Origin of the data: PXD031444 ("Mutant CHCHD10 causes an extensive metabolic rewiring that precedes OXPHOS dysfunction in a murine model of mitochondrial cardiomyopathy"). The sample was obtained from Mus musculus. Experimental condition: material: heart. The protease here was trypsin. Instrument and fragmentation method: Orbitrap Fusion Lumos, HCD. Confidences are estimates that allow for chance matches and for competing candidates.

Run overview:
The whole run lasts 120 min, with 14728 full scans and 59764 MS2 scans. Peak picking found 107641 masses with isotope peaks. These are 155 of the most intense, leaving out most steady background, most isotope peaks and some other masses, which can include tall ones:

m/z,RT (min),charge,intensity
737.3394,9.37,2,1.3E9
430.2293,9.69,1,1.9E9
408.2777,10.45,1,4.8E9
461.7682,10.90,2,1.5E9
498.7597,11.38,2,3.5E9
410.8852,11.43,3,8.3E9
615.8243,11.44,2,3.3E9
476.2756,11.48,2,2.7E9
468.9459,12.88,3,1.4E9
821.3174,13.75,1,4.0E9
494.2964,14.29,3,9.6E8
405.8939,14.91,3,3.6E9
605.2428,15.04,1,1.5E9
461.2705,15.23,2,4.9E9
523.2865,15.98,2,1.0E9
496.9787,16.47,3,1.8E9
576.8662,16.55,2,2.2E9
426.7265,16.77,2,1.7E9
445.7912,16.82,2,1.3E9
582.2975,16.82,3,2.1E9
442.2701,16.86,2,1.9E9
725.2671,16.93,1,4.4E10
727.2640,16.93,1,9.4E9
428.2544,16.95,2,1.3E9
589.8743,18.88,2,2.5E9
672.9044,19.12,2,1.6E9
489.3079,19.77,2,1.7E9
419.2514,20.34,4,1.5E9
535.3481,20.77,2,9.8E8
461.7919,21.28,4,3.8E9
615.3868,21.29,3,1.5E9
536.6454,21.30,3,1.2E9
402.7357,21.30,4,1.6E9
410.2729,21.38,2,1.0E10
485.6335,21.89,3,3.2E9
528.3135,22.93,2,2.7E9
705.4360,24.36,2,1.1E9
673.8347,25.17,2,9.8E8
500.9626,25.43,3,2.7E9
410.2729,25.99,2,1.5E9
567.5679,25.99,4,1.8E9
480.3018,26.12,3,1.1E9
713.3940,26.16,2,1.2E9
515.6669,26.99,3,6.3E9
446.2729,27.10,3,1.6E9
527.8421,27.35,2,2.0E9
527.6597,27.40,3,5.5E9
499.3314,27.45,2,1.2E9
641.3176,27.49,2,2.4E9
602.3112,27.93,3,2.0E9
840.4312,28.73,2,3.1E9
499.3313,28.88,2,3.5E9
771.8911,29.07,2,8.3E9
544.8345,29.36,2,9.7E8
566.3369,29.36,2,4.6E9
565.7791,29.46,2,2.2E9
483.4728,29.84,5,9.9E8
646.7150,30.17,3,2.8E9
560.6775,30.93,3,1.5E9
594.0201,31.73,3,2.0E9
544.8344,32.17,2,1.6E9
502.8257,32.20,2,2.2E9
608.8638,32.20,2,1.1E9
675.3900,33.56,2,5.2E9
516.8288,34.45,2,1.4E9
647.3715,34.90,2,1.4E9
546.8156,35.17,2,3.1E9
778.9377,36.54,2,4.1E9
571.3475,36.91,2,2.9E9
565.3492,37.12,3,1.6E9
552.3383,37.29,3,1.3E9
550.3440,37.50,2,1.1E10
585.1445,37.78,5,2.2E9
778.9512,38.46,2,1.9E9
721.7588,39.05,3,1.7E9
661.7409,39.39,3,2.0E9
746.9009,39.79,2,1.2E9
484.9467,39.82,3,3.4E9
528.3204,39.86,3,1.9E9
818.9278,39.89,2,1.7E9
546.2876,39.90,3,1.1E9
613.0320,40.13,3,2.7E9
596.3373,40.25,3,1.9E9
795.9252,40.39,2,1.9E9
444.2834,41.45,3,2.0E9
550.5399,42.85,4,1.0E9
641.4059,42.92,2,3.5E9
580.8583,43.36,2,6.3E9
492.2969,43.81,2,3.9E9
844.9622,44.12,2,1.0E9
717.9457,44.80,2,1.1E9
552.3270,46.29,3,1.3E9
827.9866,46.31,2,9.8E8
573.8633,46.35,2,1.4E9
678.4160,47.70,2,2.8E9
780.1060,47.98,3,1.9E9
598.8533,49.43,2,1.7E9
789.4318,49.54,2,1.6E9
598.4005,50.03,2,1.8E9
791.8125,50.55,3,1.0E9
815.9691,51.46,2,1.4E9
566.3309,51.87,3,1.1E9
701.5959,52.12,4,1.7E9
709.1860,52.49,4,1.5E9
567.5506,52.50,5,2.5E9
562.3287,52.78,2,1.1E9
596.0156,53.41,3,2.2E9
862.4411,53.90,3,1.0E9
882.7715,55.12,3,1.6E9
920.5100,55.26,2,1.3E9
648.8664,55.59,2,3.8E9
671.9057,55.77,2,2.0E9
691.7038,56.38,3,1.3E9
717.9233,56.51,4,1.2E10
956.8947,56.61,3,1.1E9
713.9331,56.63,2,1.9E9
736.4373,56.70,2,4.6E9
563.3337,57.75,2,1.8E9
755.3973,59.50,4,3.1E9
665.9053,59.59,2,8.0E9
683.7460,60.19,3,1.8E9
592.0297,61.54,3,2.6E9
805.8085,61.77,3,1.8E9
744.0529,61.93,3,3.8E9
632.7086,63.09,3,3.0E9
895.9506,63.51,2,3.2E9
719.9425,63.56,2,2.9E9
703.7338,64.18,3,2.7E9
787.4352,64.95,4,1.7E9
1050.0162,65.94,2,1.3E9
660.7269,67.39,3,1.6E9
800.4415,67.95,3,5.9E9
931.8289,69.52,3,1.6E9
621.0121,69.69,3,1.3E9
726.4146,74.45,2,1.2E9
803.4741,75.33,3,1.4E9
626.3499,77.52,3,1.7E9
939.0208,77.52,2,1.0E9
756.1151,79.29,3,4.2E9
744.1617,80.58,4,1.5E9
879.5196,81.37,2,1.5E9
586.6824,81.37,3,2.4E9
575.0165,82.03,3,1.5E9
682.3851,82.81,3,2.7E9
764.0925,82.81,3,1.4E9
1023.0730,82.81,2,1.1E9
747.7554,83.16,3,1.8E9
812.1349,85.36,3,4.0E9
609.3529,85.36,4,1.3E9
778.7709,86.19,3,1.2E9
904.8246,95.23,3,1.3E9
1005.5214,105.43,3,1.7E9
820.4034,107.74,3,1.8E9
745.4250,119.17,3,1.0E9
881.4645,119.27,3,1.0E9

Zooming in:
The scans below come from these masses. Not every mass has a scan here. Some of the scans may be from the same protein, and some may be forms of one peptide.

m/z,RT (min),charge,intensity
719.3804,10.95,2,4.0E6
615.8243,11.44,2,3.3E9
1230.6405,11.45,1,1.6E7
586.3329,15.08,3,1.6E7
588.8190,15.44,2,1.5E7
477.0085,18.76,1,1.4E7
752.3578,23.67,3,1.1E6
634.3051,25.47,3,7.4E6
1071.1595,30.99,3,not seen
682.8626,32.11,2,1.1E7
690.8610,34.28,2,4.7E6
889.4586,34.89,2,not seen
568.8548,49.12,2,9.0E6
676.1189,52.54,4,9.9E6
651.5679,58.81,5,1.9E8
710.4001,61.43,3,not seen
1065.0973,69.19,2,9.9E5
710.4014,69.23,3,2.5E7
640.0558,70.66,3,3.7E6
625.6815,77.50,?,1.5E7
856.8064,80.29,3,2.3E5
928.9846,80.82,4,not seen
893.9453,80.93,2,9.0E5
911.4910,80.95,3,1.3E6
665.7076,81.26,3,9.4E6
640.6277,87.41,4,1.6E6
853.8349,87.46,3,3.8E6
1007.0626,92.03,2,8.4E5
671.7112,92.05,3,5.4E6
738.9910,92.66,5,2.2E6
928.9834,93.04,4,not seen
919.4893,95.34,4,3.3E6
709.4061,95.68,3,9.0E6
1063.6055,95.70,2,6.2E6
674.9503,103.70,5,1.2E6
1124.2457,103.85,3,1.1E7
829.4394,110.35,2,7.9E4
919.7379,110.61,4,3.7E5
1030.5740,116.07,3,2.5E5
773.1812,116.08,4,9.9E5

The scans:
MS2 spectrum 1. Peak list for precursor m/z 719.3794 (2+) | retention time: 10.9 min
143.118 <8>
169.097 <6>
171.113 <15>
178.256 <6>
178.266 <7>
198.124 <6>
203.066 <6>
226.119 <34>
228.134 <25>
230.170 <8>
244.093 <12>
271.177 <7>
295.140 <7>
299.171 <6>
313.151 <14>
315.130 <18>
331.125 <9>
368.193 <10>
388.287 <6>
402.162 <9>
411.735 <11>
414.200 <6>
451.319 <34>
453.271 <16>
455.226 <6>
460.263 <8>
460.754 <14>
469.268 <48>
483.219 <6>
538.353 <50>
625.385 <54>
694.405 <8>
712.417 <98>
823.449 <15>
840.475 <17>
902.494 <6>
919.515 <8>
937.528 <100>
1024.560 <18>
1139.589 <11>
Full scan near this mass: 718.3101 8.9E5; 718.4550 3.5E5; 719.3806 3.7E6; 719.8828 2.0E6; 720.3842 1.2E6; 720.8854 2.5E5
Proposed peptide: GQESVQPSSSK(tmtpro), probability 35%; else GQESQVPSSSK(tmtpro), probability 35%
Assignments (top candidate): 198.124 internal-QP-CO, 226.119 internal-QP, 228.134 internal-VQ, 295.140 internal-QPS-H2O, 313.151 internal-QPS, 315.130 b(3), 402.162 b(4), 451.319 y(1), 460.263 y(6)-H2O++, 460.754 y(6)-NH3++, 469.268 y(6)++, 483.219 b(5)-H2O, 538.353 y(2), 625.385 y(3), 694.405 y(4)-H2O, 712.417 y(4), 919.515 y(6)-H2O, 937.528 y(6)

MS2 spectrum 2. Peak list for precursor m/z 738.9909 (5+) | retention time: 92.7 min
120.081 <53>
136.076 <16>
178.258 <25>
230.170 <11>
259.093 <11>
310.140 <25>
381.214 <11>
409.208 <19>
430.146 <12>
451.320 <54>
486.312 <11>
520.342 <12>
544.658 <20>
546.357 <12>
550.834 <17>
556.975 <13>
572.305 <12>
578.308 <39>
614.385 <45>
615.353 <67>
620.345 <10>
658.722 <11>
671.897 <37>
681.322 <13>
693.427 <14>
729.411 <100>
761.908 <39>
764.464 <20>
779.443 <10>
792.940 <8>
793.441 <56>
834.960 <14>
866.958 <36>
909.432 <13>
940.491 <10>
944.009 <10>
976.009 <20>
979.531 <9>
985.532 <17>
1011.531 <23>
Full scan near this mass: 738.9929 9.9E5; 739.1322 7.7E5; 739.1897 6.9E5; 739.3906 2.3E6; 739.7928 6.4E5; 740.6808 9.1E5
Proposed peptide: (tmtpro)-FSK(tmtpro)EEIDQM(ox)FAAFPPDVTGNLDYK(tmtpro), probability 99%
Assignments: 120.081 immonium F, 136.076 immonium Y, 259.093 internal-EE, 310.140 internal-PPD, 409.208 internal-PPDV, 451.320 y(1), 486.312 b(3)++, 520.342 internal-SK(tmtpro), 550.834 b(4)++, 614.385 y(2), 615.353 b(5)++, 671.897 b(6)++, 729.411 y(3), 761.908 y(11)++, 793.441 b(8)++, 866.958 b(9)++, 940.491 b(10)++, 976.009 b(11)++, 1011.531 b(12)++

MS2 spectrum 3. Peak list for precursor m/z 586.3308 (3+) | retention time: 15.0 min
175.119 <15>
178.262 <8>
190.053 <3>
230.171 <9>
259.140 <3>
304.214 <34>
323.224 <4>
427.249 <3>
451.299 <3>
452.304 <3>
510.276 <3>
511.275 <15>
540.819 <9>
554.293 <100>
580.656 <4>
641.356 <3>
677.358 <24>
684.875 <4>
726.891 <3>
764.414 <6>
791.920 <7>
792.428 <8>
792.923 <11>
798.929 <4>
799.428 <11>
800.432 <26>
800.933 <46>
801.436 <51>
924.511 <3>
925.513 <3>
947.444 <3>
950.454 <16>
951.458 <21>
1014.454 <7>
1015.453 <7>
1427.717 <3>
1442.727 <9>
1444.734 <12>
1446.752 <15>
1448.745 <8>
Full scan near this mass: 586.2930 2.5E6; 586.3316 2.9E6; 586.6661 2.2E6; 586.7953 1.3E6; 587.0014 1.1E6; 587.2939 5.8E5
Proposed peptide: (tmtpro)-NNK(tmtpro)DSNSLTR, probability 90%
Assignments: 175.119 y(1), 259.140 y(2)-NH3, 540.819 b(4)++, 580.656 parent-NH3+++, 641.356 b(6)++, 677.358 y(6), 684.875 b(7)++

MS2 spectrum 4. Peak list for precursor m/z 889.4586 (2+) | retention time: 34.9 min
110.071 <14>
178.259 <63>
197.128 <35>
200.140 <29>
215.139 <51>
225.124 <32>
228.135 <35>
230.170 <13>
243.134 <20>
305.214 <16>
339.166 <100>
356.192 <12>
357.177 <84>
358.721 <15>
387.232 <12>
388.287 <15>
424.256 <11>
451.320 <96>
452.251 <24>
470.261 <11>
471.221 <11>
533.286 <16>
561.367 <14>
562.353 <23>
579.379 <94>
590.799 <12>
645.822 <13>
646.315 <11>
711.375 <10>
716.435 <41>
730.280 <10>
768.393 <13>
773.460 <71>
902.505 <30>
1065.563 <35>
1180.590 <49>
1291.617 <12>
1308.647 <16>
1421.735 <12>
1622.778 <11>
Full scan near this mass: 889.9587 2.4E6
Proposed peptide: EINLQDYEGHQK(tmtpro), probability 99%
Assignments: 110.071 immonium H, 200.140 internal-IN-CO, 215.139 a(2), 225.124 b(2)-H2O, 228.135 internal-IN, 243.134 b(2), 305.214 tag ion, 339.166 b(3)-H2O, 356.192 internal-NLQ, 357.177 b(3), 451.320 y(1), 452.251 b(4)-H2O, 470.261 b(4), 471.221 internal-NLQD, 533.286 y(6)++, 561.367 y(2)-H2O, 562.353 y(2)-NH3, 579.379 y(2), 590.799 y(7)++, 645.822 y(8)-H2O++, 646.315 y(8)-NH3++, 711.375 y(9)++, 716.435 y(3), 768.393 y(10)++, 773.460 y(4), 902.505 y(5), 1065.563 y(6), 1180.590 y(7), 1291.617 y(8)-NH3, 1308.647 y(8), 1421.735 y(9)

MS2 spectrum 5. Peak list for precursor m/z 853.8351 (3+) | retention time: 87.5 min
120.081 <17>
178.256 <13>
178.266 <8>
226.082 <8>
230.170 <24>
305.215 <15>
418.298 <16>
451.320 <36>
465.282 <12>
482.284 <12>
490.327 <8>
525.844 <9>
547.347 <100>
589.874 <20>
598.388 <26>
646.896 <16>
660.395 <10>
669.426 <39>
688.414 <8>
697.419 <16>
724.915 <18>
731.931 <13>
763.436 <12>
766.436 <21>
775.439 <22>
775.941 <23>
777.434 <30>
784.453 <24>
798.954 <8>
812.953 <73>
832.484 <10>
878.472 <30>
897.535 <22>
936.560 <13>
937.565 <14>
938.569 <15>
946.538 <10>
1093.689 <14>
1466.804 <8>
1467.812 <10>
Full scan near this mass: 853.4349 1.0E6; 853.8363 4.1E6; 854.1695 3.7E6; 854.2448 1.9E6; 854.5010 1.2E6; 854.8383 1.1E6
Proposed peptide: (tmtpro)-LK(tmtpro)GADPEETILN(deam)AFK(tmtpro), probability 99%
Assignments: 120.081 immonium F, 305.215 tag ion, 418.298 b(1), 451.320 y(1), 490.327 internal-K(tmtpro)G, 547.347 b(5)++, 598.388 y(2), 660.395 b(7)++, 669.426 y(3), 724.915 b(8)++, 766.436 b(9)-H2O++, 775.439 b(9)++, 775.941 b(9)++ isotope, 784.453 y(4), 897.535 y(5), 1093.689 b(5), 1466.804 y(10), 1467.812 y(10) isotope

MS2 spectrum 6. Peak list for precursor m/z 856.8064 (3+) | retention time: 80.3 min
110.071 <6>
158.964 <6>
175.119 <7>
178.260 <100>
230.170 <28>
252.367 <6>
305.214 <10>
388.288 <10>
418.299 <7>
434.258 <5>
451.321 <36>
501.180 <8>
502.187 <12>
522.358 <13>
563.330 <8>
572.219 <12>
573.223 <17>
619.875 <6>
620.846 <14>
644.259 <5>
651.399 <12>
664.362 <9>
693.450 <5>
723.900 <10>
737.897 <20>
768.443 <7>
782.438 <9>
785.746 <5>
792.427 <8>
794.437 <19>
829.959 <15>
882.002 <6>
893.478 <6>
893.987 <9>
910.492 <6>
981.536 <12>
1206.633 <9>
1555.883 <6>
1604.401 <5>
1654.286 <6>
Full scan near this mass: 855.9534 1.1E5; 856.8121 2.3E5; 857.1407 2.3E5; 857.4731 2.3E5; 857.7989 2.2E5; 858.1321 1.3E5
Proposed peptide: (tmtpro)-QK(tmtpro)EMDSFLAQMEAK(tmtpro), probability 99%
Assignments: 305.214 tag ion, 451.321 y(1), 522.358 y(2), 563.330 b(4)++, 620.846 b(5)++, 651.399 y(3), 664.362 b(6)++, 737.897 b(7)++, 782.438 y(4), 794.437 b(8)++, 829.959 b(9)++, 893.478 y(5)-NH3, 893.987 b(10)++, 910.492 y(5), 981.536 y(6)

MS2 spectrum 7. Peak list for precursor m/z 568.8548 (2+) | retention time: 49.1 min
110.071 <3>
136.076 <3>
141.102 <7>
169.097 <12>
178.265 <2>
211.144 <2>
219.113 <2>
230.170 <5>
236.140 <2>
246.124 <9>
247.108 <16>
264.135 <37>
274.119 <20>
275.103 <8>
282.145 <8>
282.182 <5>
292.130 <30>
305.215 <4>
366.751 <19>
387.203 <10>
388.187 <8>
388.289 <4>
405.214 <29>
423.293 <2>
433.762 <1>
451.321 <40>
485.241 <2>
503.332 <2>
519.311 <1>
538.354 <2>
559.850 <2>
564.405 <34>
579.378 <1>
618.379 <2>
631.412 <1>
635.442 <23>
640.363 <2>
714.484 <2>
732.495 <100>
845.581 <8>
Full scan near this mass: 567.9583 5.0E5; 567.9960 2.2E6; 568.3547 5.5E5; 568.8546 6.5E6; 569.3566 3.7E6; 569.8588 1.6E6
Proposed peptide: QYLPALK(tmtpro), probability 99%
Assignments: 136.076 immonium Y, 141.102 internal-PA-CO, 169.097 internal-PA, 211.144 internal-LP, 264.135 a(2), 274.119 b(2)-H2O, 275.103 b(2)-NH3, 282.182 internal-LPA, 292.130 b(2), 305.215 tag ion, 366.751 y(4)++, 387.203 b(3)-H2O, 388.187 b(3)-NH3, 405.214 b(3), 423.293 y(5)++, 451.321 y(1), 485.241 b(4)-NH3, 559.850 parent-H2O++, 564.405 y(2), 635.442 y(3), 714.484 y(4)-H2O, 732.495 y(4), 845.581 y(5)

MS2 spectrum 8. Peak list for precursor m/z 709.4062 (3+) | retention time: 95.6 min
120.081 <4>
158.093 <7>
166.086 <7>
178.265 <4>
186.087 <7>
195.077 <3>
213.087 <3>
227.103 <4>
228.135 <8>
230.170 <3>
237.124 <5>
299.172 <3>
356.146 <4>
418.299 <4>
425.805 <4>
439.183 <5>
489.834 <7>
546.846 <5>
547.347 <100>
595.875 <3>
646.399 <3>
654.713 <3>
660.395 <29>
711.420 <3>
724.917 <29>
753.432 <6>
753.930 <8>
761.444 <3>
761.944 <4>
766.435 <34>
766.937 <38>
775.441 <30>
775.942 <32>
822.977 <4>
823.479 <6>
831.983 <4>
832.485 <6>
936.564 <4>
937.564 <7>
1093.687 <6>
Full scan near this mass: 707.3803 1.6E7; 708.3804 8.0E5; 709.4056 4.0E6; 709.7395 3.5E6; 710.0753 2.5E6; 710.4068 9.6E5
Compared with scan 5, the neutral mass is about 433.29 Da lighter. Shared peaks include that scan's b(1), b(5), b(5)++, b(7)++, b(8)++ and b(9)++.
Proposed peptide: (tmtpro)-LK(tmtpro)GADPEETILNAF, probability 99%
Assignments: 120.081 immonium F, 158.093 internal-NA-CO, 166.086 y(1), 186.087 internal-NA, 213.087 internal-DP, 227.103 internal-PE, 228.135 internal-LN, 237.124 y(2), 299.172 internal-LNA, 356.146 internal-PEE, 418.299 b(1), 425.805 b(2)++, 489.834 b(4)++, 547.347 b(5)++, 595.875 b(6)++, 660.395 b(7)++, 724.917 b(8)++, 766.435 b(9)-H2O++, 766.937 b(9)-H2O++ isotope, 775.441 b(9)++, 775.942 b(9)++ isotope, 822.977 b(10)-H2O++, 823.479 b(10)-H2O++ isotope, 831.983 b(10)++, 832.485 b(10)++ isotope, 1093.687 b(5)

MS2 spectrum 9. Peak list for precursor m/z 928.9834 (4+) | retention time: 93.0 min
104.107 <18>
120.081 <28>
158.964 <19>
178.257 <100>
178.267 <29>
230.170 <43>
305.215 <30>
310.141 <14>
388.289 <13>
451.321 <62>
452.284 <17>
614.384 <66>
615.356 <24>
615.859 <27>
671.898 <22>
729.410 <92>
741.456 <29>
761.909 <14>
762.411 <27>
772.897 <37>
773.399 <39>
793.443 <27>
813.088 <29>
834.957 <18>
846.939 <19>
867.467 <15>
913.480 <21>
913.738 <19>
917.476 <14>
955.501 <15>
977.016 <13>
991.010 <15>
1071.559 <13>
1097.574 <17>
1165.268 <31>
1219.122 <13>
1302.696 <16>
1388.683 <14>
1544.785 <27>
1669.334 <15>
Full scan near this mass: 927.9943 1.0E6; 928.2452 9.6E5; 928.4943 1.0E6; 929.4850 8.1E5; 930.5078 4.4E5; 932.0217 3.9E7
Proposed peptide: (tmtpro)-FSK(tmtpro)EEIDQM(ox)FAAFPPDVTGNLDYK(tmtpro) and a sodium ion in place of a proton (+21.982 Da), position not fixed by the fragments, probability 40%
Assignments: 120.081 immonium F, 305.215 tag ion, 451.321 y(1), 452.284 b(1), 614.384 y(2), 615.356 b(5)++, 615.859 b(5)++ isotope, 671.898 b(6)++, 729.410 y(3), 772.897 y(11)++, 773.399 y(11)++ isotope, 793.443 b(8)++, 917.476 y(14)++, 991.010 y(15)++, 1097.574 y(7)-NH3, 1544.785 y(11)

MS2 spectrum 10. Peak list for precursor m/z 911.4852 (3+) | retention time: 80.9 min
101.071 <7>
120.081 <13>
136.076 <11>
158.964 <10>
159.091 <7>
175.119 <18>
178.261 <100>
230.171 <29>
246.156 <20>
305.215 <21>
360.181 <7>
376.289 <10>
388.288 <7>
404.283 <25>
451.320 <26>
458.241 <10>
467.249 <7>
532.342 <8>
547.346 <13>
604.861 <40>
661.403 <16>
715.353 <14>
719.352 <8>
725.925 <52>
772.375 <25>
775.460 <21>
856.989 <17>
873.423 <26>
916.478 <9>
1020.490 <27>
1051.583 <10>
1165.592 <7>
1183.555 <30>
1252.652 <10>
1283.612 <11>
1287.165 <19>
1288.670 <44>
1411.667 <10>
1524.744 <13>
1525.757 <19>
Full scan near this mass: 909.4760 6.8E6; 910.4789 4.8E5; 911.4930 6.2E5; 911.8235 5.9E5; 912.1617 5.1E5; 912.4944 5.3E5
Proposed peptide: (tmtpro)-VQK(tmtpro)EDIEVYFTGPGWEAR, probability 90%
Assignments: 101.071 immonium Q, 120.081 immonium F, 136.076 immonium Y, 159.091 immonium W, 175.119 y(1), 246.156 y(2), 305.215 tag ion, 376.289 a(1), 404.283 b(1), 532.342 b(2), 547.346 b(4)++, 604.861 b(5)++, 661.403 b(6)++, 715.353 y(6), 725.925 b(7)++, 772.375 y(7), 775.460 b(8)++, 856.989 b(9)++, 873.423 y(8), 1020.490 y(9), 1183.555 y(10), 1411.667 y(12), 1524.744 y(13), 1525.757 y(13) isotope

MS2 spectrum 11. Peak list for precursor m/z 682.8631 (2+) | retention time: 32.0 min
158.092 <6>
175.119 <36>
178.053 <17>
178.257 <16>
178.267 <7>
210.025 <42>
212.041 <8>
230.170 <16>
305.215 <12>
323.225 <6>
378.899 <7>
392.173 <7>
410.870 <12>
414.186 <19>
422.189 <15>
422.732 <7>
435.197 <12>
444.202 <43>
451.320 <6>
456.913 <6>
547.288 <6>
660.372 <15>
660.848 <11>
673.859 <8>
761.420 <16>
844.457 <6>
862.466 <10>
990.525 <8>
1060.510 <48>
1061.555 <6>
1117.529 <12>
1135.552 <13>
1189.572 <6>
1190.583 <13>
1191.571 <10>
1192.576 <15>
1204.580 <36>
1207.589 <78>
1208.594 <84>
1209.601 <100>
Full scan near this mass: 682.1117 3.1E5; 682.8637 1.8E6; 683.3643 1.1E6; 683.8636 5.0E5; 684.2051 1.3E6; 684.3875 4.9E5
Proposed peptide: (tmtpro)-E(-h2o)MLTTQAER, probability 85%
Assignments: 158.092 y(1)-NH3, 175.119 y(1), 305.215 tag ion, 547.288 b(2), 660.372 b(3), 673.859 parent-H2O++, 761.420 b(4), 844.457 b(5)-H2O, 862.466 b(5), 990.525 b(6), 1061.555 b(7)

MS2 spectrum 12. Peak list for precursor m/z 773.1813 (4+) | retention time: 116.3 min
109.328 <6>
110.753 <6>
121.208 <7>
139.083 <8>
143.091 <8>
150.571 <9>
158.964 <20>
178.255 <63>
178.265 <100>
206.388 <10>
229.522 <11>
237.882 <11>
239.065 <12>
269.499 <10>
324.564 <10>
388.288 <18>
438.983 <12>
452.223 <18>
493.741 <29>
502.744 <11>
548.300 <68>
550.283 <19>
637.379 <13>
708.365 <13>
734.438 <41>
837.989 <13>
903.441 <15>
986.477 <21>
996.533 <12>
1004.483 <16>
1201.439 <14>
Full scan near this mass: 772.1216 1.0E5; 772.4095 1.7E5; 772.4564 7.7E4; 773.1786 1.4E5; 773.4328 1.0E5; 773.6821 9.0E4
Proposed peptide: (tmtpro)-GADPEETILNAFK(tmtpro)VFDPEGK(tmtpro), probability 90%
Assignments: 548.300 b(3), 637.379 y(3), 734.438 y(4), 837.989 y(9)++, 903.441 b(6), 986.477 b(7)-H2O, 996.533 y(6), 1004.483 b(7)

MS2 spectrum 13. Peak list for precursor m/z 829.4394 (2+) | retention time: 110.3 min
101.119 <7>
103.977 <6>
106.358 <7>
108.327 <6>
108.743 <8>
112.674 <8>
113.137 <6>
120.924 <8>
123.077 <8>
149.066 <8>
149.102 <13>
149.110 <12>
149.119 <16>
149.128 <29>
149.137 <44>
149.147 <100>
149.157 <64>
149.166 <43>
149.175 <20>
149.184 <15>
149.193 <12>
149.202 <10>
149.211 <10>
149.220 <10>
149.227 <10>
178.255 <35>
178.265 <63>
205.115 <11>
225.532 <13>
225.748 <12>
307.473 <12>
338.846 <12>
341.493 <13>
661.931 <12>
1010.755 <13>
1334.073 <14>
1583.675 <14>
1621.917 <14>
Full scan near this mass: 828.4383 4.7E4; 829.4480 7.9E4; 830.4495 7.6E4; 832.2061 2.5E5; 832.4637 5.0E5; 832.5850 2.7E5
Proposed peptide: none found

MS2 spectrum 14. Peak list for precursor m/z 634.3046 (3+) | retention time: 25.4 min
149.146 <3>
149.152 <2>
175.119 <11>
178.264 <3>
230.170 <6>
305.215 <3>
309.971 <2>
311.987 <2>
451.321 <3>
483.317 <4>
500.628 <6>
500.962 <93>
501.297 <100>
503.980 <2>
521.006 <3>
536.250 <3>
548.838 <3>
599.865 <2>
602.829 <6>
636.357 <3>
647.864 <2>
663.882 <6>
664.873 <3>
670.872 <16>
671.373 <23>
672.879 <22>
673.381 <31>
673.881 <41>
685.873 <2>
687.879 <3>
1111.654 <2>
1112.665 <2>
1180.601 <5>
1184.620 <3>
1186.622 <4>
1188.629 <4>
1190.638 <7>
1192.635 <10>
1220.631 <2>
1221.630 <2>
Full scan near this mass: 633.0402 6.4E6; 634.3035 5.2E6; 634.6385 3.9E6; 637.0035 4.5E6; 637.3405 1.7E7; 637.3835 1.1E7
Proposed peptide: no peptide assigned

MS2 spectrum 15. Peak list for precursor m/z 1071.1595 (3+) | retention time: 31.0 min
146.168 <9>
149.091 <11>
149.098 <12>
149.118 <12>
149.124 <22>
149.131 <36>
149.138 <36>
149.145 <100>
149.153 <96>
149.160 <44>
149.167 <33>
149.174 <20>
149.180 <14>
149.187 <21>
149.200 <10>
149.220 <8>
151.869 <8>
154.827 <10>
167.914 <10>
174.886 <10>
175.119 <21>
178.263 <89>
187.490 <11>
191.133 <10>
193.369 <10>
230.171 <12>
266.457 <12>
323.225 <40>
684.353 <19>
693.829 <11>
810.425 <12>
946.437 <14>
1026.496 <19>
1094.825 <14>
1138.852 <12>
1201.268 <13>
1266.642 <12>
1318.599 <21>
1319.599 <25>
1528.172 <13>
Proposed peptide: no reliable match

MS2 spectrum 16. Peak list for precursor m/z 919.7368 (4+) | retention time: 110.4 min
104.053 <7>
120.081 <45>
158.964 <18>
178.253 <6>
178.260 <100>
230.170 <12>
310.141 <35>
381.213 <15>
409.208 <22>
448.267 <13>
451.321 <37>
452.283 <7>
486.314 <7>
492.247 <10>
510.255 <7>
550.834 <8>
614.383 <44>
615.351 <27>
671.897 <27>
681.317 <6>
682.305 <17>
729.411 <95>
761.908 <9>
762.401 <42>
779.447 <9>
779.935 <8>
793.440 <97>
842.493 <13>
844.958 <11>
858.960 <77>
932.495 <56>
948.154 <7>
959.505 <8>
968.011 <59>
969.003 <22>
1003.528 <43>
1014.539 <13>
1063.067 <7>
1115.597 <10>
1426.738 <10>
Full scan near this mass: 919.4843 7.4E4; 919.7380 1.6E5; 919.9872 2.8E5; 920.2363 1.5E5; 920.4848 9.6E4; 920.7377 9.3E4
Relative to scan 2, the neutral mass is about 15.00 Da lighter. Recurring here: scan 2's b(3)++, b(4)++, b(5)++, b(6)++, b(8)++, y(1), y(2) and y(3).
Proposed peptide: (tmtpro)-FSK(tmtpro)EEIDQMFAAFPPDVTGN(deam)LDYK(tmtpro), probability 95%
Assignments: 104.053 immonium M, 120.081 immonium F, 310.141 internal-PPD, 409.208 internal-PPDV, 451.321 y(1), 452.283 b(1), 486.314 b(3)++, 510.255 internal-PPDVT, 550.834 b(4)++, 614.383 y(2), 615.351 b(5)++, 671.897 b(6)++, 729.411 y(3), 762.401 y(11)++, 793.440 b(8)++, 842.493 y(4), 858.960 b(9)++, 932.495 b(10)++, 959.505 b(11)-NH3++, 968.011 b(11)++, 1003.528 b(12)++, 1014.539 y(6), 1115.597 y(7), 1426.738 y(10)

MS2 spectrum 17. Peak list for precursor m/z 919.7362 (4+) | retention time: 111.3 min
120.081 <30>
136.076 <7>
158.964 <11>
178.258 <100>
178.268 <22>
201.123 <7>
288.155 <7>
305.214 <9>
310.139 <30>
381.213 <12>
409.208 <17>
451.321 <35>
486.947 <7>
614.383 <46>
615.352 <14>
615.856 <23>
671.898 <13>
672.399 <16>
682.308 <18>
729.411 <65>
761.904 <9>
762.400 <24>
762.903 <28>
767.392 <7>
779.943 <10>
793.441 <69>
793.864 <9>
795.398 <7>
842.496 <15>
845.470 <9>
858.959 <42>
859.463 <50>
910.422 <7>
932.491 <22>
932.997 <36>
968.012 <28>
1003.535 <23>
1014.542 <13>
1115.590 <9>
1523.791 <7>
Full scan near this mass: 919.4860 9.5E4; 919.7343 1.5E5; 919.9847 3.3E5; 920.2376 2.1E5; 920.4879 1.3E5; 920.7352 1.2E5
The same precursor as scan 16. Shared peaks include scan 16's b(12)++, y(1), y(2), y(3), y(4), y(6), y(7) and y(11)++.
Proposed peptide: (tmtpro)-FSK(tmtpro)EEIDQMFAAFPPDVTGN(deam)LDYK(tmtpro), probability 95%
Assignments: 120.081 immonium F, 136.076 immonium Y, 201.123 internal-VT, 305.214 tag ion, 310.139 internal-PPD, 409.208 internal-PPDV, 451.321 y(1), 614.383 y(2), 615.352 b(5)++, 671.898 b(6)++, 672.399 b(6)++ isotope, 729.411 y(3), 762.400 y(11)++, 762.903 y(11)++ isotope, 793.441 b(8)++, 842.496 y(4), 858.959 b(9)++, 859.463 b(9)++ isotope, 932.491 b(10)++, 932.997 b(10)++ isotope, 968.012 b(11)++, 1003.535 b(12)++, 1014.542 y(6), 1115.590 y(7), 1523.791 y(11)

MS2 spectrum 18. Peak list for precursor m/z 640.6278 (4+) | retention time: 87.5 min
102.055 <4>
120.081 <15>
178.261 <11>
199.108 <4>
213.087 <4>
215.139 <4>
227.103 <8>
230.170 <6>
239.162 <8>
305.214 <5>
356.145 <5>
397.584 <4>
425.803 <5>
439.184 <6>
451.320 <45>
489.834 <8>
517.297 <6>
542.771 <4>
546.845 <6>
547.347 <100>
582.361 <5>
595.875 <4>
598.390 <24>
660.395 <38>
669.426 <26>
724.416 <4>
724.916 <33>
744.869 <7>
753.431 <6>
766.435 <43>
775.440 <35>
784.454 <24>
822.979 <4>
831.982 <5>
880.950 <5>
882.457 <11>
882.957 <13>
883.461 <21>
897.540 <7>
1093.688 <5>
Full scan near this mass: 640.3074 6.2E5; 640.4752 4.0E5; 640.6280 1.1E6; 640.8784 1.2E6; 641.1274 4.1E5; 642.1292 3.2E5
The same neutral mass as scan 5, at another charge and at about the same time. Shared peaks include scan 5's b(7)++, b(8)++, b(9)++, y(1), y(2), y(3), y(4) and y(5).
Proposed peptide: (tmtpro)-LK(tmtpro)GADPEETILN(deam)AFK(tmtpro), probability 99%
Assignments: 102.055 immonium E, 120.081 immonium F, 199.108 internal-PE-CO, 213.087 internal-DP, 215.139 internal-TI, 227.103 internal-PE, 305.214 tag ion, 356.145 internal-PEE, 425.803 b(2)++, 451.320 y(1), 489.834 b(4)++, 547.347 b(5)++, 595.875 b(6)++, 598.390 y(2), 660.395 b(7)++, 669.426 y(3), 724.916 b(8)++, 766.435 b(9)-H2O++, 775.440 b(9)++, 784.454 y(4), 822.979 b(10)-H2O++, 831.982 b(10)++, 897.540 y(5), 1093.688 b(5)

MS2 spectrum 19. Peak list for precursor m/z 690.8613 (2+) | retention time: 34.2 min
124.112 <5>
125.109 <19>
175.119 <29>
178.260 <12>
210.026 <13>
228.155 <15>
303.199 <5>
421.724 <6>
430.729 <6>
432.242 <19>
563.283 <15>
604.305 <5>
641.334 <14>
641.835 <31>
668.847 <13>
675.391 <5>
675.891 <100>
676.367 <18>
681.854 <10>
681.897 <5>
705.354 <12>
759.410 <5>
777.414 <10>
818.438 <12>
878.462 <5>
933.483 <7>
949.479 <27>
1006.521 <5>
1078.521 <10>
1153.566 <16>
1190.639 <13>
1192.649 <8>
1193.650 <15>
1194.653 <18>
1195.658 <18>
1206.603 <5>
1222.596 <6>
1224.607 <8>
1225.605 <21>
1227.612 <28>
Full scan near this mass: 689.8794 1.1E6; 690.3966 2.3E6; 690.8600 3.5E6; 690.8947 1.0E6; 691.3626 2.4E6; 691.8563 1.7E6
Compared with scan 11, this peptide measures about 16.00 Da heavier. Recurring here: scan 11's y(1). Shifted by that mass: that scan's b(2) to 563.283, b(3) to 676.367, b(4) to 777.414, b(5) to 878.462, b(6) to 1006.521.
Proposed peptide: (tmtpro)-E(-h2o)M(ox)LTTQAER, probability 90%
Assignments: 175.119 y(1), 563.283 b(2), 604.305 y(5), 676.367 b(3), 681.854 parent-H2O++, 705.354 y(6), 759.410 b(4)-H2O, 777.414 b(4), 818.438 y(7), 878.462 b(5), 1006.521 b(6), 1206.603 b(8)

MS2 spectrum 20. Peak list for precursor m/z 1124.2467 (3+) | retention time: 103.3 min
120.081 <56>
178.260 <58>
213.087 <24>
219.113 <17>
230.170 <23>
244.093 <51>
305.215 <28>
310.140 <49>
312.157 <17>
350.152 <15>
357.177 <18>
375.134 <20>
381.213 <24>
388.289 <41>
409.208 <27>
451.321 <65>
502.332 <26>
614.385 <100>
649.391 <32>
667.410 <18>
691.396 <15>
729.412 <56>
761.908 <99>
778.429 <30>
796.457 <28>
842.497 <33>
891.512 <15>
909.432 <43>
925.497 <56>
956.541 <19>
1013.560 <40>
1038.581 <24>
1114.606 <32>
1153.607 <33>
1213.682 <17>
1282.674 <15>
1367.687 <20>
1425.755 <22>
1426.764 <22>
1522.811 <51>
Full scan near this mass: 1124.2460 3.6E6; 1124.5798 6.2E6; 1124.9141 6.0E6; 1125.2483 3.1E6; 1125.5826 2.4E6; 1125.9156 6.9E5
Against scan 17, the neutral mass is about 305.20 Da lighter. Recurring here: that scan's y(1), y(2), y(3) and y(4).
Proposed peptide: FSK(tmtpro)EEIDQMFAAFPPDVTGNLDYK(tmtpro), probability 99%
Assignments: 120.081 immonium F, 213.087 internal-PD, 219.113 internal-FA, 244.093 internal-DQ, 305.215 tag ion, 310.140 internal-PPD, 312.157 internal-PDV, 350.152 internal-MFA, 357.177 internal-IDQ, 375.134 internal-DQM, 409.208 internal-PPDV, 451.321 y(1), 614.385 y(2), 667.410 b(3), 691.396 internal-K(tmtpro)EE, 729.412 y(3), 761.908 y(11)++, 778.429 internal-SK(tmtpro)EE, 796.457 b(4), 842.497 y(4), 925.497 b(5), 956.541 y(5), 1013.560 y(6), 1038.581 b(6), 1114.606 y(7), 1153.607 b(7), 1213.682 y(8), 1425.755 y(10), 1426.764 y(10) isotope, 1522.811 y(11)

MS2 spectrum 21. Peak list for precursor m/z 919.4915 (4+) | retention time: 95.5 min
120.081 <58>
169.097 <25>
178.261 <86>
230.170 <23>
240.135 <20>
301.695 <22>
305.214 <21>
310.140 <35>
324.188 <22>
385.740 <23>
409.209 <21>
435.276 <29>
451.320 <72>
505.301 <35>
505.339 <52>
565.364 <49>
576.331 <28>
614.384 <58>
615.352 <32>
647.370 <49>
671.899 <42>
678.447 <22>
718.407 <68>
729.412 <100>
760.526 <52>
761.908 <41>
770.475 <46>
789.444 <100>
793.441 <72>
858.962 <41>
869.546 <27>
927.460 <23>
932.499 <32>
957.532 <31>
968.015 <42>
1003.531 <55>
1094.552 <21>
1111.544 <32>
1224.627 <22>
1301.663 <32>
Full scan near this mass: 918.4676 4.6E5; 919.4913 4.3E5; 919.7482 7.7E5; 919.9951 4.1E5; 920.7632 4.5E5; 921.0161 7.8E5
Against scan 20, this peptide measures about 304.22 Da heavier. The peaks in common include that scan's y(1), y(2), y(3) and y(11)++.
Proposed peptide: (tmtpro)-FSK(tmtpro)EEIDQMFAAFPPDVTGNLDYK(tmtpro), probability 90%
Assignments: 120.081 immonium F, 305.214 tag ion, 310.140 internal-PPD, 409.209 internal-PPDV, 451.320 y(1), 614.384 y(2), 615.352 b(5)++, 671.899 b(6)++, 729.412 y(3), 761.908 y(11)++, 793.441 b(8)++, 858.962 b(9)++, 932.499 b(10)++, 968.015 b(11)++, 1003.531 b(12)++

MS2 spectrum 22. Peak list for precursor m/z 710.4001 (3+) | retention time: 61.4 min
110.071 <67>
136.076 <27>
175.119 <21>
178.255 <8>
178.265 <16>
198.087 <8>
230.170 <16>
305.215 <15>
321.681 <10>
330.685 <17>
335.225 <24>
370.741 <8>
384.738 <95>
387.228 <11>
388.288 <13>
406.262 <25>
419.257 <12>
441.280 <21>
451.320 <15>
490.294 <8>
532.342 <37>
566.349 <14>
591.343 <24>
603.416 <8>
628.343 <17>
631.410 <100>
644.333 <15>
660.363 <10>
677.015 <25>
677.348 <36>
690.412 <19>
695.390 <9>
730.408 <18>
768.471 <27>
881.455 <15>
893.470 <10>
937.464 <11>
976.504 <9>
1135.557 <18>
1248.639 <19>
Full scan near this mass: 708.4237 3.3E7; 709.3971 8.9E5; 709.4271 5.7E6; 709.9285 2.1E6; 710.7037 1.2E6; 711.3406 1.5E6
Proposed peptide: (tmtpro)-NLVHIITH(ox)GEEK(tmtpro)D, probability 75%
Assignments: 110.071 immonium H, 305.215 tag ion, 384.738 b(4)++, 419.257 b(1), 441.280 b(5)++, 532.342 b(2), 566.349 y(2), 603.416 a(3), 631.410 b(3), 695.390 y(3), 768.471 b(4), 881.455 y(5), 1135.557 y(7), 1248.639 y(8)

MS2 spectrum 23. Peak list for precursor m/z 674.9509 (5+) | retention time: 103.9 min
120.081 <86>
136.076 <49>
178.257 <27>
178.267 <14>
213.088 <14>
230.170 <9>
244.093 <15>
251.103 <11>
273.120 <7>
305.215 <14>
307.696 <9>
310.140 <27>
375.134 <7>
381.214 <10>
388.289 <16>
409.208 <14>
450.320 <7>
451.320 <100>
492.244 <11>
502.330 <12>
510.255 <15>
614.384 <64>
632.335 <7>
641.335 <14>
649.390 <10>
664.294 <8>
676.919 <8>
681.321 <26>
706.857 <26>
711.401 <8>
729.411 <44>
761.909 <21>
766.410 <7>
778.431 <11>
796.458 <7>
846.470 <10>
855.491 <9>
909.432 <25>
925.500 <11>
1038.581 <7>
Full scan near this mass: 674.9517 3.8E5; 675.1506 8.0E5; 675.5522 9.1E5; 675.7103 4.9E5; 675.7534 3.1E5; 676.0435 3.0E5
The same neutral mass as scan 20, at another charge. Shared peaks include that scan's b(4), b(5), b(6), y(1), y(2), y(3) and y(11)++.
Proposed peptide: FSK(tmtpro)EEIDQMFAAFPPDVTGNLDYK(tmtpro), probability 90%
Assignments: 120.081 immonium F, 136.076 immonium Y, 213.088 internal-PD, 244.093 internal-DQ, 273.120 internal-TGN, 305.215 tag ion, 307.696 y(2)++, 310.140 internal-PPD, 375.134 internal-DQM, 409.208 internal-PPDV, 451.320 y(1), 510.255 internal-PPDVT, 614.384 y(2), 632.335 b(8)-H2O++, 641.335 b(8)++, 706.857 b(9)++, 711.401 y(3)-H2O, 729.411 y(3), 761.909 y(11)++, 778.431 internal-SK(tmtpro)EE, 796.458 b(4), 925.500 b(5), 1038.581 b(6)

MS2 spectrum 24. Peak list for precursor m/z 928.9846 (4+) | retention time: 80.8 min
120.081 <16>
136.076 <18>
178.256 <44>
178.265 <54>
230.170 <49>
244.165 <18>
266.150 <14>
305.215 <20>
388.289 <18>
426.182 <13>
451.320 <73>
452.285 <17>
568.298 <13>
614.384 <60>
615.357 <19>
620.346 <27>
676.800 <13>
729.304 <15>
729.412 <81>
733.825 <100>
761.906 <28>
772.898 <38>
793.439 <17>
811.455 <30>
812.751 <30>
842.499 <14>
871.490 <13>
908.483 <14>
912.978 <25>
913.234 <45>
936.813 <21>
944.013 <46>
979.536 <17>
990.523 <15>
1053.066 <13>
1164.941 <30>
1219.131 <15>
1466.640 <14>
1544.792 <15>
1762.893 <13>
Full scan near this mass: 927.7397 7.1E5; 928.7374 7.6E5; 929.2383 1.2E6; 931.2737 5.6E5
Proposed peptide: (tmtpro)-FSK(tmtpro)EEIDQM(ox)FAAFPPDVTGNLDYK(tmtpro) plus a sodium ion in place of a proton (+21.982 Da), site not determined, probability 40%
Assignments: 120.081 immonium F, 136.076 immonium Y, 305.215 tag ion, 451.320 y(1), 452.285 b(1), 614.384 y(2), 615.357 b(5)++, 729.412 y(3), 772.898 y(11)++, 793.439 b(8)++, 842.499 y(4), 912.978 parent-CH4SO++++, 913.234 parent-CH4SO++++ isotope, 1544.792 y(11), 1762.893 y(13)

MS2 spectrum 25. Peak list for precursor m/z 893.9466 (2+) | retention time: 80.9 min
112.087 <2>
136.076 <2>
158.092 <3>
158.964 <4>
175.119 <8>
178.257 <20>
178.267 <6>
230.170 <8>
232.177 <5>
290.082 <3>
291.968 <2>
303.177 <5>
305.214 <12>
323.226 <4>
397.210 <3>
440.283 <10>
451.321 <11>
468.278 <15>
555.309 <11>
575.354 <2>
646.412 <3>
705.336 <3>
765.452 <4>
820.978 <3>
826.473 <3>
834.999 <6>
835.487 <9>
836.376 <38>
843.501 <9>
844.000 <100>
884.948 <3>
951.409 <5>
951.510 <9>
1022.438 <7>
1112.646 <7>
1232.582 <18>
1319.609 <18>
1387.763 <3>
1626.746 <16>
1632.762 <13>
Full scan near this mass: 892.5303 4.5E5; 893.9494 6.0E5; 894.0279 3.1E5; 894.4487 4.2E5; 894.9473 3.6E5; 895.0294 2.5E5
Proposed peptide: (tmtpro)-YSPIADMLC(cam)EAGR, probability 99%
Assignments: 112.087 immonium R-NH3, 136.076 immonium Y, 158.092 y(1)-NH3, 175.119 y(1), 303.177 y(3), 305.214 tag ion, 397.210 internal-PIAD, 440.283 a(1), 468.278 b(1), 555.309 b(2), 705.336 y(6), 765.452 b(4), 836.376 y(7), 884.948 parent-H2O++, 951.409 y(8), 951.510 b(6), 1022.438 y(9), 1232.582 y(11), 1319.609 y(12)

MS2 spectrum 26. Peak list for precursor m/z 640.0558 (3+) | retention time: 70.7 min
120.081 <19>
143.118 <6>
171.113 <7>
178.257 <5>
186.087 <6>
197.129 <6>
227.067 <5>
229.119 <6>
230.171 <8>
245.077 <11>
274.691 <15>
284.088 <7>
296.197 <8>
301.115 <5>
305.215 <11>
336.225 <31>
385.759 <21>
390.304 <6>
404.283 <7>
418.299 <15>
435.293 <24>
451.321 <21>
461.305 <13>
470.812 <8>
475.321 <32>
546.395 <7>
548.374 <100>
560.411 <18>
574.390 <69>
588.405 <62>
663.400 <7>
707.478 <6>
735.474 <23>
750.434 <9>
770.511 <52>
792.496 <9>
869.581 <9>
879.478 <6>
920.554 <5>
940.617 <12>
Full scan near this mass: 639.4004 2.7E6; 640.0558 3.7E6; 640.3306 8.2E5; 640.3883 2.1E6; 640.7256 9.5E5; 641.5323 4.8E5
Proposed peptide: (tmtpro)-VGIPVVAVESDPK(tmtpro), probability 99%
Assignments: 143.118 internal-GI-CO, 171.113 internal-GI, 197.129 internal-PV, 229.119 internal-VE, 274.691 y(2)++, 296.197 internal-PVV, 305.215 tag ion, 404.283 b(1), 451.321 y(1), 461.305 b(2), 546.395 a(3), 548.374 y(2), 574.390 b(3), 663.400 y(3), 750.434 y(4), 770.511 b(5), 869.581 b(6), 879.478 y(5), 940.617 b(7)

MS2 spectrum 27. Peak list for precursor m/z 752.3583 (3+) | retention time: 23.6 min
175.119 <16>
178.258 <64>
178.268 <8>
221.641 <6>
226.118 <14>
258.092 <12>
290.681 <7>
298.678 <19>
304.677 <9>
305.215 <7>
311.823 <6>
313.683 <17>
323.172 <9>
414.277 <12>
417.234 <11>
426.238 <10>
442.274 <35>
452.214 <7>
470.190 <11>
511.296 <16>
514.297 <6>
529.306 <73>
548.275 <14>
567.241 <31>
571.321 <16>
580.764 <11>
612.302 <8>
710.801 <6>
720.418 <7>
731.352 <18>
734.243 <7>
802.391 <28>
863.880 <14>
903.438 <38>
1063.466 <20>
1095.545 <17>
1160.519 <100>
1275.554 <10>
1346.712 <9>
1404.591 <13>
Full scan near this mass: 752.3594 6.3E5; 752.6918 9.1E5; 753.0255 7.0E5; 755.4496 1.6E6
Proposed peptide: (tmtpro)-HSPPQEDPC(cam)TAC(cam)GPLER, probability 99%
Assignments: 175.119 y(1), 221.641 b(1)++, 226.118 internal-PQ, 258.092 internal-PC(cam), 304.677 b(3)-H2O++, 305.215 tag ion, 313.683 b(3)++, 323.172 internal-PPQ, 414.277 a(1), 417.234 b(5)-H2O++, 426.238 b(5)++, 442.274 b(1), 452.214 internal-PPQE, 470.190 internal-PQED, 511.296 b(2)-H2O, 514.297 y(4), 529.306 b(2), 548.275 b(7)++, 567.241 internal-PPQED, 571.321 y(5), 580.764 y(10)++, 731.352 y(6), 802.391 y(7), 863.880 y(15)++, 903.438 y(8), 1063.466 y(9), 1095.545 b(7), 1160.519 y(10), 1275.554 y(11), 1404.591 y(12)

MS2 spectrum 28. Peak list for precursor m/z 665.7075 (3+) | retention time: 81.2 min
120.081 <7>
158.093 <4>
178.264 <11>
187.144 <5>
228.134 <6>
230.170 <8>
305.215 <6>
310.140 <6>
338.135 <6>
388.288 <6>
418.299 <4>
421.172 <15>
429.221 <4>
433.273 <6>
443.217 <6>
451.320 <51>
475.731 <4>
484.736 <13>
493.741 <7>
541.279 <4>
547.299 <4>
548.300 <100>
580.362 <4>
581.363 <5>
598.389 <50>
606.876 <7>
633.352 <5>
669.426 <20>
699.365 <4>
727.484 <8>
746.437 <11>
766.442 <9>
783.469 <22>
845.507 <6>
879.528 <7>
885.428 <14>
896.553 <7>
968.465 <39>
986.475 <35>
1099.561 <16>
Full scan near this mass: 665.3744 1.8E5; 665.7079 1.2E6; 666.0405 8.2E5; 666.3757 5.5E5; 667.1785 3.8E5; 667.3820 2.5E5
Proposed peptide: (tmtpro)-GADPE(-h2o)ETILNAFK(tmtpro), probability 45%; else (tmtpro)-GADPEE(-h2o)TILNAFK(tmtpro), probability 45%
Assignments (top candidate): 120.081 immonium F, 228.134 internal-LN, 305.215 tag ion, 338.135 internal-PE(-h2o)E, 433.273 b(2), 451.320 y(1), 548.300 b(3), 581.363 y(2)-NH3, 598.389 y(2), 669.426 y(3), 766.442 y(4)-NH3, 783.469 y(4), 879.528 y(5)-NH3, 885.428 b(6), 896.553 y(5), 968.465 b(7)-H2O, 986.475 b(7), 1099.561 b(8)

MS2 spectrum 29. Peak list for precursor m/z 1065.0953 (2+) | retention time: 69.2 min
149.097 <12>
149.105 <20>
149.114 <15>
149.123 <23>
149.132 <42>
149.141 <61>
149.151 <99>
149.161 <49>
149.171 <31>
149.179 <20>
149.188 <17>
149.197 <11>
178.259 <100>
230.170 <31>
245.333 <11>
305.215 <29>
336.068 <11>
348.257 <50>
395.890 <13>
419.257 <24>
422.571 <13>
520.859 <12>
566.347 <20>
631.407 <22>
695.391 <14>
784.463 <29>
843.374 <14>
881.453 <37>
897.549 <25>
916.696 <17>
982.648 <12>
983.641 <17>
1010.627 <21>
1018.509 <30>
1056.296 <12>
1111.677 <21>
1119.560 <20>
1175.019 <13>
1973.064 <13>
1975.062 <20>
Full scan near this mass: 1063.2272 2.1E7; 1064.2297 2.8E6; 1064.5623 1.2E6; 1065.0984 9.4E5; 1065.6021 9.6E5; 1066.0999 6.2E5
Proposed peptide: (tmtpro)-NLVH(ox)IITHGEEK(tmtpro)D, probability 90%
Assignments: 305.215 tag ion, 419.257 b(1), 566.347 y(2), 631.407 b(3), 695.391 y(3), 784.463 b(4), 881.453 y(5), 897.549 b(5), 1010.627 b(6), 1018.509 y(6), 1111.677 b(7), 1119.560 y(7)

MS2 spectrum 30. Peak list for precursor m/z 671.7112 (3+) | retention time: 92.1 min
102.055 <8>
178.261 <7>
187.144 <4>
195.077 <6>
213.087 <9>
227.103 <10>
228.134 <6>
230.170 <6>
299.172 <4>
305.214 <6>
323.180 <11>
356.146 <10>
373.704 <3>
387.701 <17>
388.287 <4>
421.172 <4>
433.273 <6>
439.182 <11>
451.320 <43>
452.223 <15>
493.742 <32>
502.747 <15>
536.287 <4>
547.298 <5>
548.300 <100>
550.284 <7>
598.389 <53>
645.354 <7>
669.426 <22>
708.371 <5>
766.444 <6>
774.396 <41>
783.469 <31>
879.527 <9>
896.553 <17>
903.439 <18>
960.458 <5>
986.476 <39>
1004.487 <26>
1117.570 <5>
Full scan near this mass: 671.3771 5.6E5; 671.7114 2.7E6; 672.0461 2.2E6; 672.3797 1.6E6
Relative to scan 12, this peptide measures about 1076.58 Da lighter. The peaks in common include that scan's b(3), b(6) and b(7).
Proposed peptide: (tmtpro)-GADPEETILNAFK(tmtpro), probability 99%
Assignments: 102.055 immonium E, 213.087 internal-DP, 227.103 internal-PE, 228.134 internal-LN, 299.172 internal-LNA, 305.214 tag ion, 356.146 internal-PEE, 433.273 b(2), 451.320 y(1), 548.300 b(3), 598.389 y(2), 645.354 b(4), 669.426 y(3), 766.444 y(4)-NH3, 774.396 b(5), 783.469 y(4), 879.527 y(5)-NH3, 896.553 y(5), 903.439 b(6), 986.476 b(7)-H2O, 1004.487 b(7), 1117.570 b(8)

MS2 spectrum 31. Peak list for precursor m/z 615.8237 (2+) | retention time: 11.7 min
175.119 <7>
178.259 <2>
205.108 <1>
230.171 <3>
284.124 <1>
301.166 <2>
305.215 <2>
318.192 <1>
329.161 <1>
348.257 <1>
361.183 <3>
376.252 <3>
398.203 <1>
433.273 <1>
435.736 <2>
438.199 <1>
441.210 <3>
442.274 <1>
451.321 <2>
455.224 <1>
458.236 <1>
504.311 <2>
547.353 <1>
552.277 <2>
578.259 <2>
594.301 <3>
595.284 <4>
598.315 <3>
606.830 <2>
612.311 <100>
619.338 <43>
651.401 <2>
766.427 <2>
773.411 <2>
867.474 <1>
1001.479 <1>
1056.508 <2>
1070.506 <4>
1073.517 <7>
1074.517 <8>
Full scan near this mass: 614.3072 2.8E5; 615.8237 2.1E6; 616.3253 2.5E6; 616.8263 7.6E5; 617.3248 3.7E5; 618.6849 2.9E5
Proposed peptide: (tmtpro)-AGADPGPGER, probability 99%
Assignments: 175.119 y(1), 284.124 internal-ADP, 305.215 tag ion, 348.257 a(1), 361.183 y(3), 376.252 b(1), 433.273 b(2), 438.199 internal-PGPGE, 441.210 y(4)-NH3, 458.236 y(4), 504.311 b(3), 594.301 y(6)-H2O, 595.284 y(6)-NH3, 612.311 y(6), 619.338 b(4), 773.411 b(6)

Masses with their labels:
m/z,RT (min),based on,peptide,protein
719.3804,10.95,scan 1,GQESVQPSSSK(tmtpro) (only a guess),-
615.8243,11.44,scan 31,(tmtpro)-AGADPGPGER,Ppp1r12c
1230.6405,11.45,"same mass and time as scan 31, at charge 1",(tmtpro)-AGADPGPGER,Ppp1r12c
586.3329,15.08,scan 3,(tmtpro)-NNK(tmtpro)DSNSLTR,Fga
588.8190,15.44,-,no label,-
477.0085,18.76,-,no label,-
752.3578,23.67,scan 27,(tmtpro)-HSPPQEDPC(cam)TAC(cam)GPLER,Smpd2
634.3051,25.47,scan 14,no label,-
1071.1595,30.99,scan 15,no label,-
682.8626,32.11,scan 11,(tmtpro)-E(-h2o)MLTTQAER,Myl2
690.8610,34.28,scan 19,(tmtpro)-E(-h2o)M(ox)LTTQAER,Myl2
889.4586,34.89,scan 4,EINLQDYEGHQK(tmtpro),Fga
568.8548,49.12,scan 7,QYLPALK(tmtpro),Fga
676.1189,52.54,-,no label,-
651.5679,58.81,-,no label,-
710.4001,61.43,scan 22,(tmtpro)-NLVHIITH(ox)GEEK(tmtpro)D (uncertain),"Myl2, if the peptide is right"
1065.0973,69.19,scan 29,(tmtpro)-NLVH(ox)IITHGEEK(tmtpro)D,Myl2
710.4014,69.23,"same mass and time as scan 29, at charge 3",(tmtpro)-NLVH(ox)IITHGEEK(tmtpro)D,Myl2
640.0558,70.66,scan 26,(tmtpro)-VGIPVVAVESDPK(tmtpro),Ehhadh
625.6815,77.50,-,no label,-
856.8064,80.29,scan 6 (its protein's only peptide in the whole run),(tmtpro)-QK(tmtpro)EMDSFLAQMEAK(tmtpro),Dnajc9 (rests on one peptide)
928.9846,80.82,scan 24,(tmtpro)-FSK(tmtpro)EEIDQM(ox)FAAFPPDVTGNLDYK(tmtpro) with a sodium ion in place of a proton (+21.982 Da); the site is not settled (only a guess),"Myl2, if the peptide is right"
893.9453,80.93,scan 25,(tmtpro)-YSPIADMLC(cam)EAGR,Ehhadh
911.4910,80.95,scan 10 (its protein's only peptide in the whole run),(tmtpro)-VQK(tmtpro)EDIEVYFTGPGWEAR,Rela (rests on one peptide)
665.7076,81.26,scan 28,(tmtpro)-GADPE(-h2o)ETILNAFK(tmtpro) (site uncertain),Myl2
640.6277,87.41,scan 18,(tmtpro)-LK(tmtpro)GADPEETILN(deam)AFK(tmtpro),Myl2
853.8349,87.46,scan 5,(tmtpro)-LK(tmtpro)GADPEETILN(deam)AFK(tmtpro),Myl2
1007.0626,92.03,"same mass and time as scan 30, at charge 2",(tmtpro)-GADPEETILNAFK(tmtpro),Myl2
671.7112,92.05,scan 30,(tmtpro)-GADPEETILNAFK(tmtpro),Myl2
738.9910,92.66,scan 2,(tmtpro)-FSK(tmtpro)EEIDQM(ox)FAAFPPDVTGNLDYK(tmtpro),Myl2
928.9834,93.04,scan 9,"(tmtpro)-FSK(tmtpro)EEIDQM(ox)FAAFPPDVTGNLDYK(tmtpro), carrying a sodium ion in place of a proton (+21.982 Da) at an undetermined site (only a guess)","Myl2, if the peptide is right"
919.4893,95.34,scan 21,(tmtpro)-FSK(tmtpro)EEIDQMFAAFPPDVTGNLDYK(tmtpro),Myl2
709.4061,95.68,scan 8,(tmtpro)-LK(tmtpro)GADPEETILNAF,Myl2
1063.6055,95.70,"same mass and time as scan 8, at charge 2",(tmtpro)-LK(tmtpro)GADPEETILNAF,Myl2
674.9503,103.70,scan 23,FSK(tmtpro)EEIDQMFAAFPPDVTGNLDYK(tmtpro),Myl2
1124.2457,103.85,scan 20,FSK(tmtpro)EEIDQMFAAFPPDVTGNLDYK(tmtpro),Myl2
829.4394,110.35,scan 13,no label,-
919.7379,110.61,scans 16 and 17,(tmtpro)-FSK(tmtpro)EEIDQMFAAFPPDVTGN(deam)LDYK(tmtpro),Myl2
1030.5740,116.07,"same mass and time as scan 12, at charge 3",(tmtpro)-GADPEETILNAFK(tmtpro)VFDPEGK(tmtpro),Myl2
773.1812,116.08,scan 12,(tmtpro)-GADPEETILNAFK(tmtpro)VFDPEGK(tmtpro),Myl2

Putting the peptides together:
- Scans 2, 5, 8, 11, 12, 16, 17, 18, 19, 20, 21, 23, 28, 29 and 30: 7 peptides of Myosin regulatory light chain 2, ventricular/cardiac muscle isoform (Myl2, P51667). These scans cover residues 90-111 and 121-166 of its 166 residues. Scans 9, 22 and 24 may belong here too.
- Scans 3, 4 and 7: 3 peptides of Fibrinogen alpha chain (Fga, E9PV24). These scans cover residues 99-108, 192-203 and 220-226 of its 789 residues.
- Scans 25 and 26: 2 peptides of Peroxisomal bifunctional enzyme (Ehhadh, Q9DBM2). These scans cover residues 317-329 and 553-565 of its 718 residues.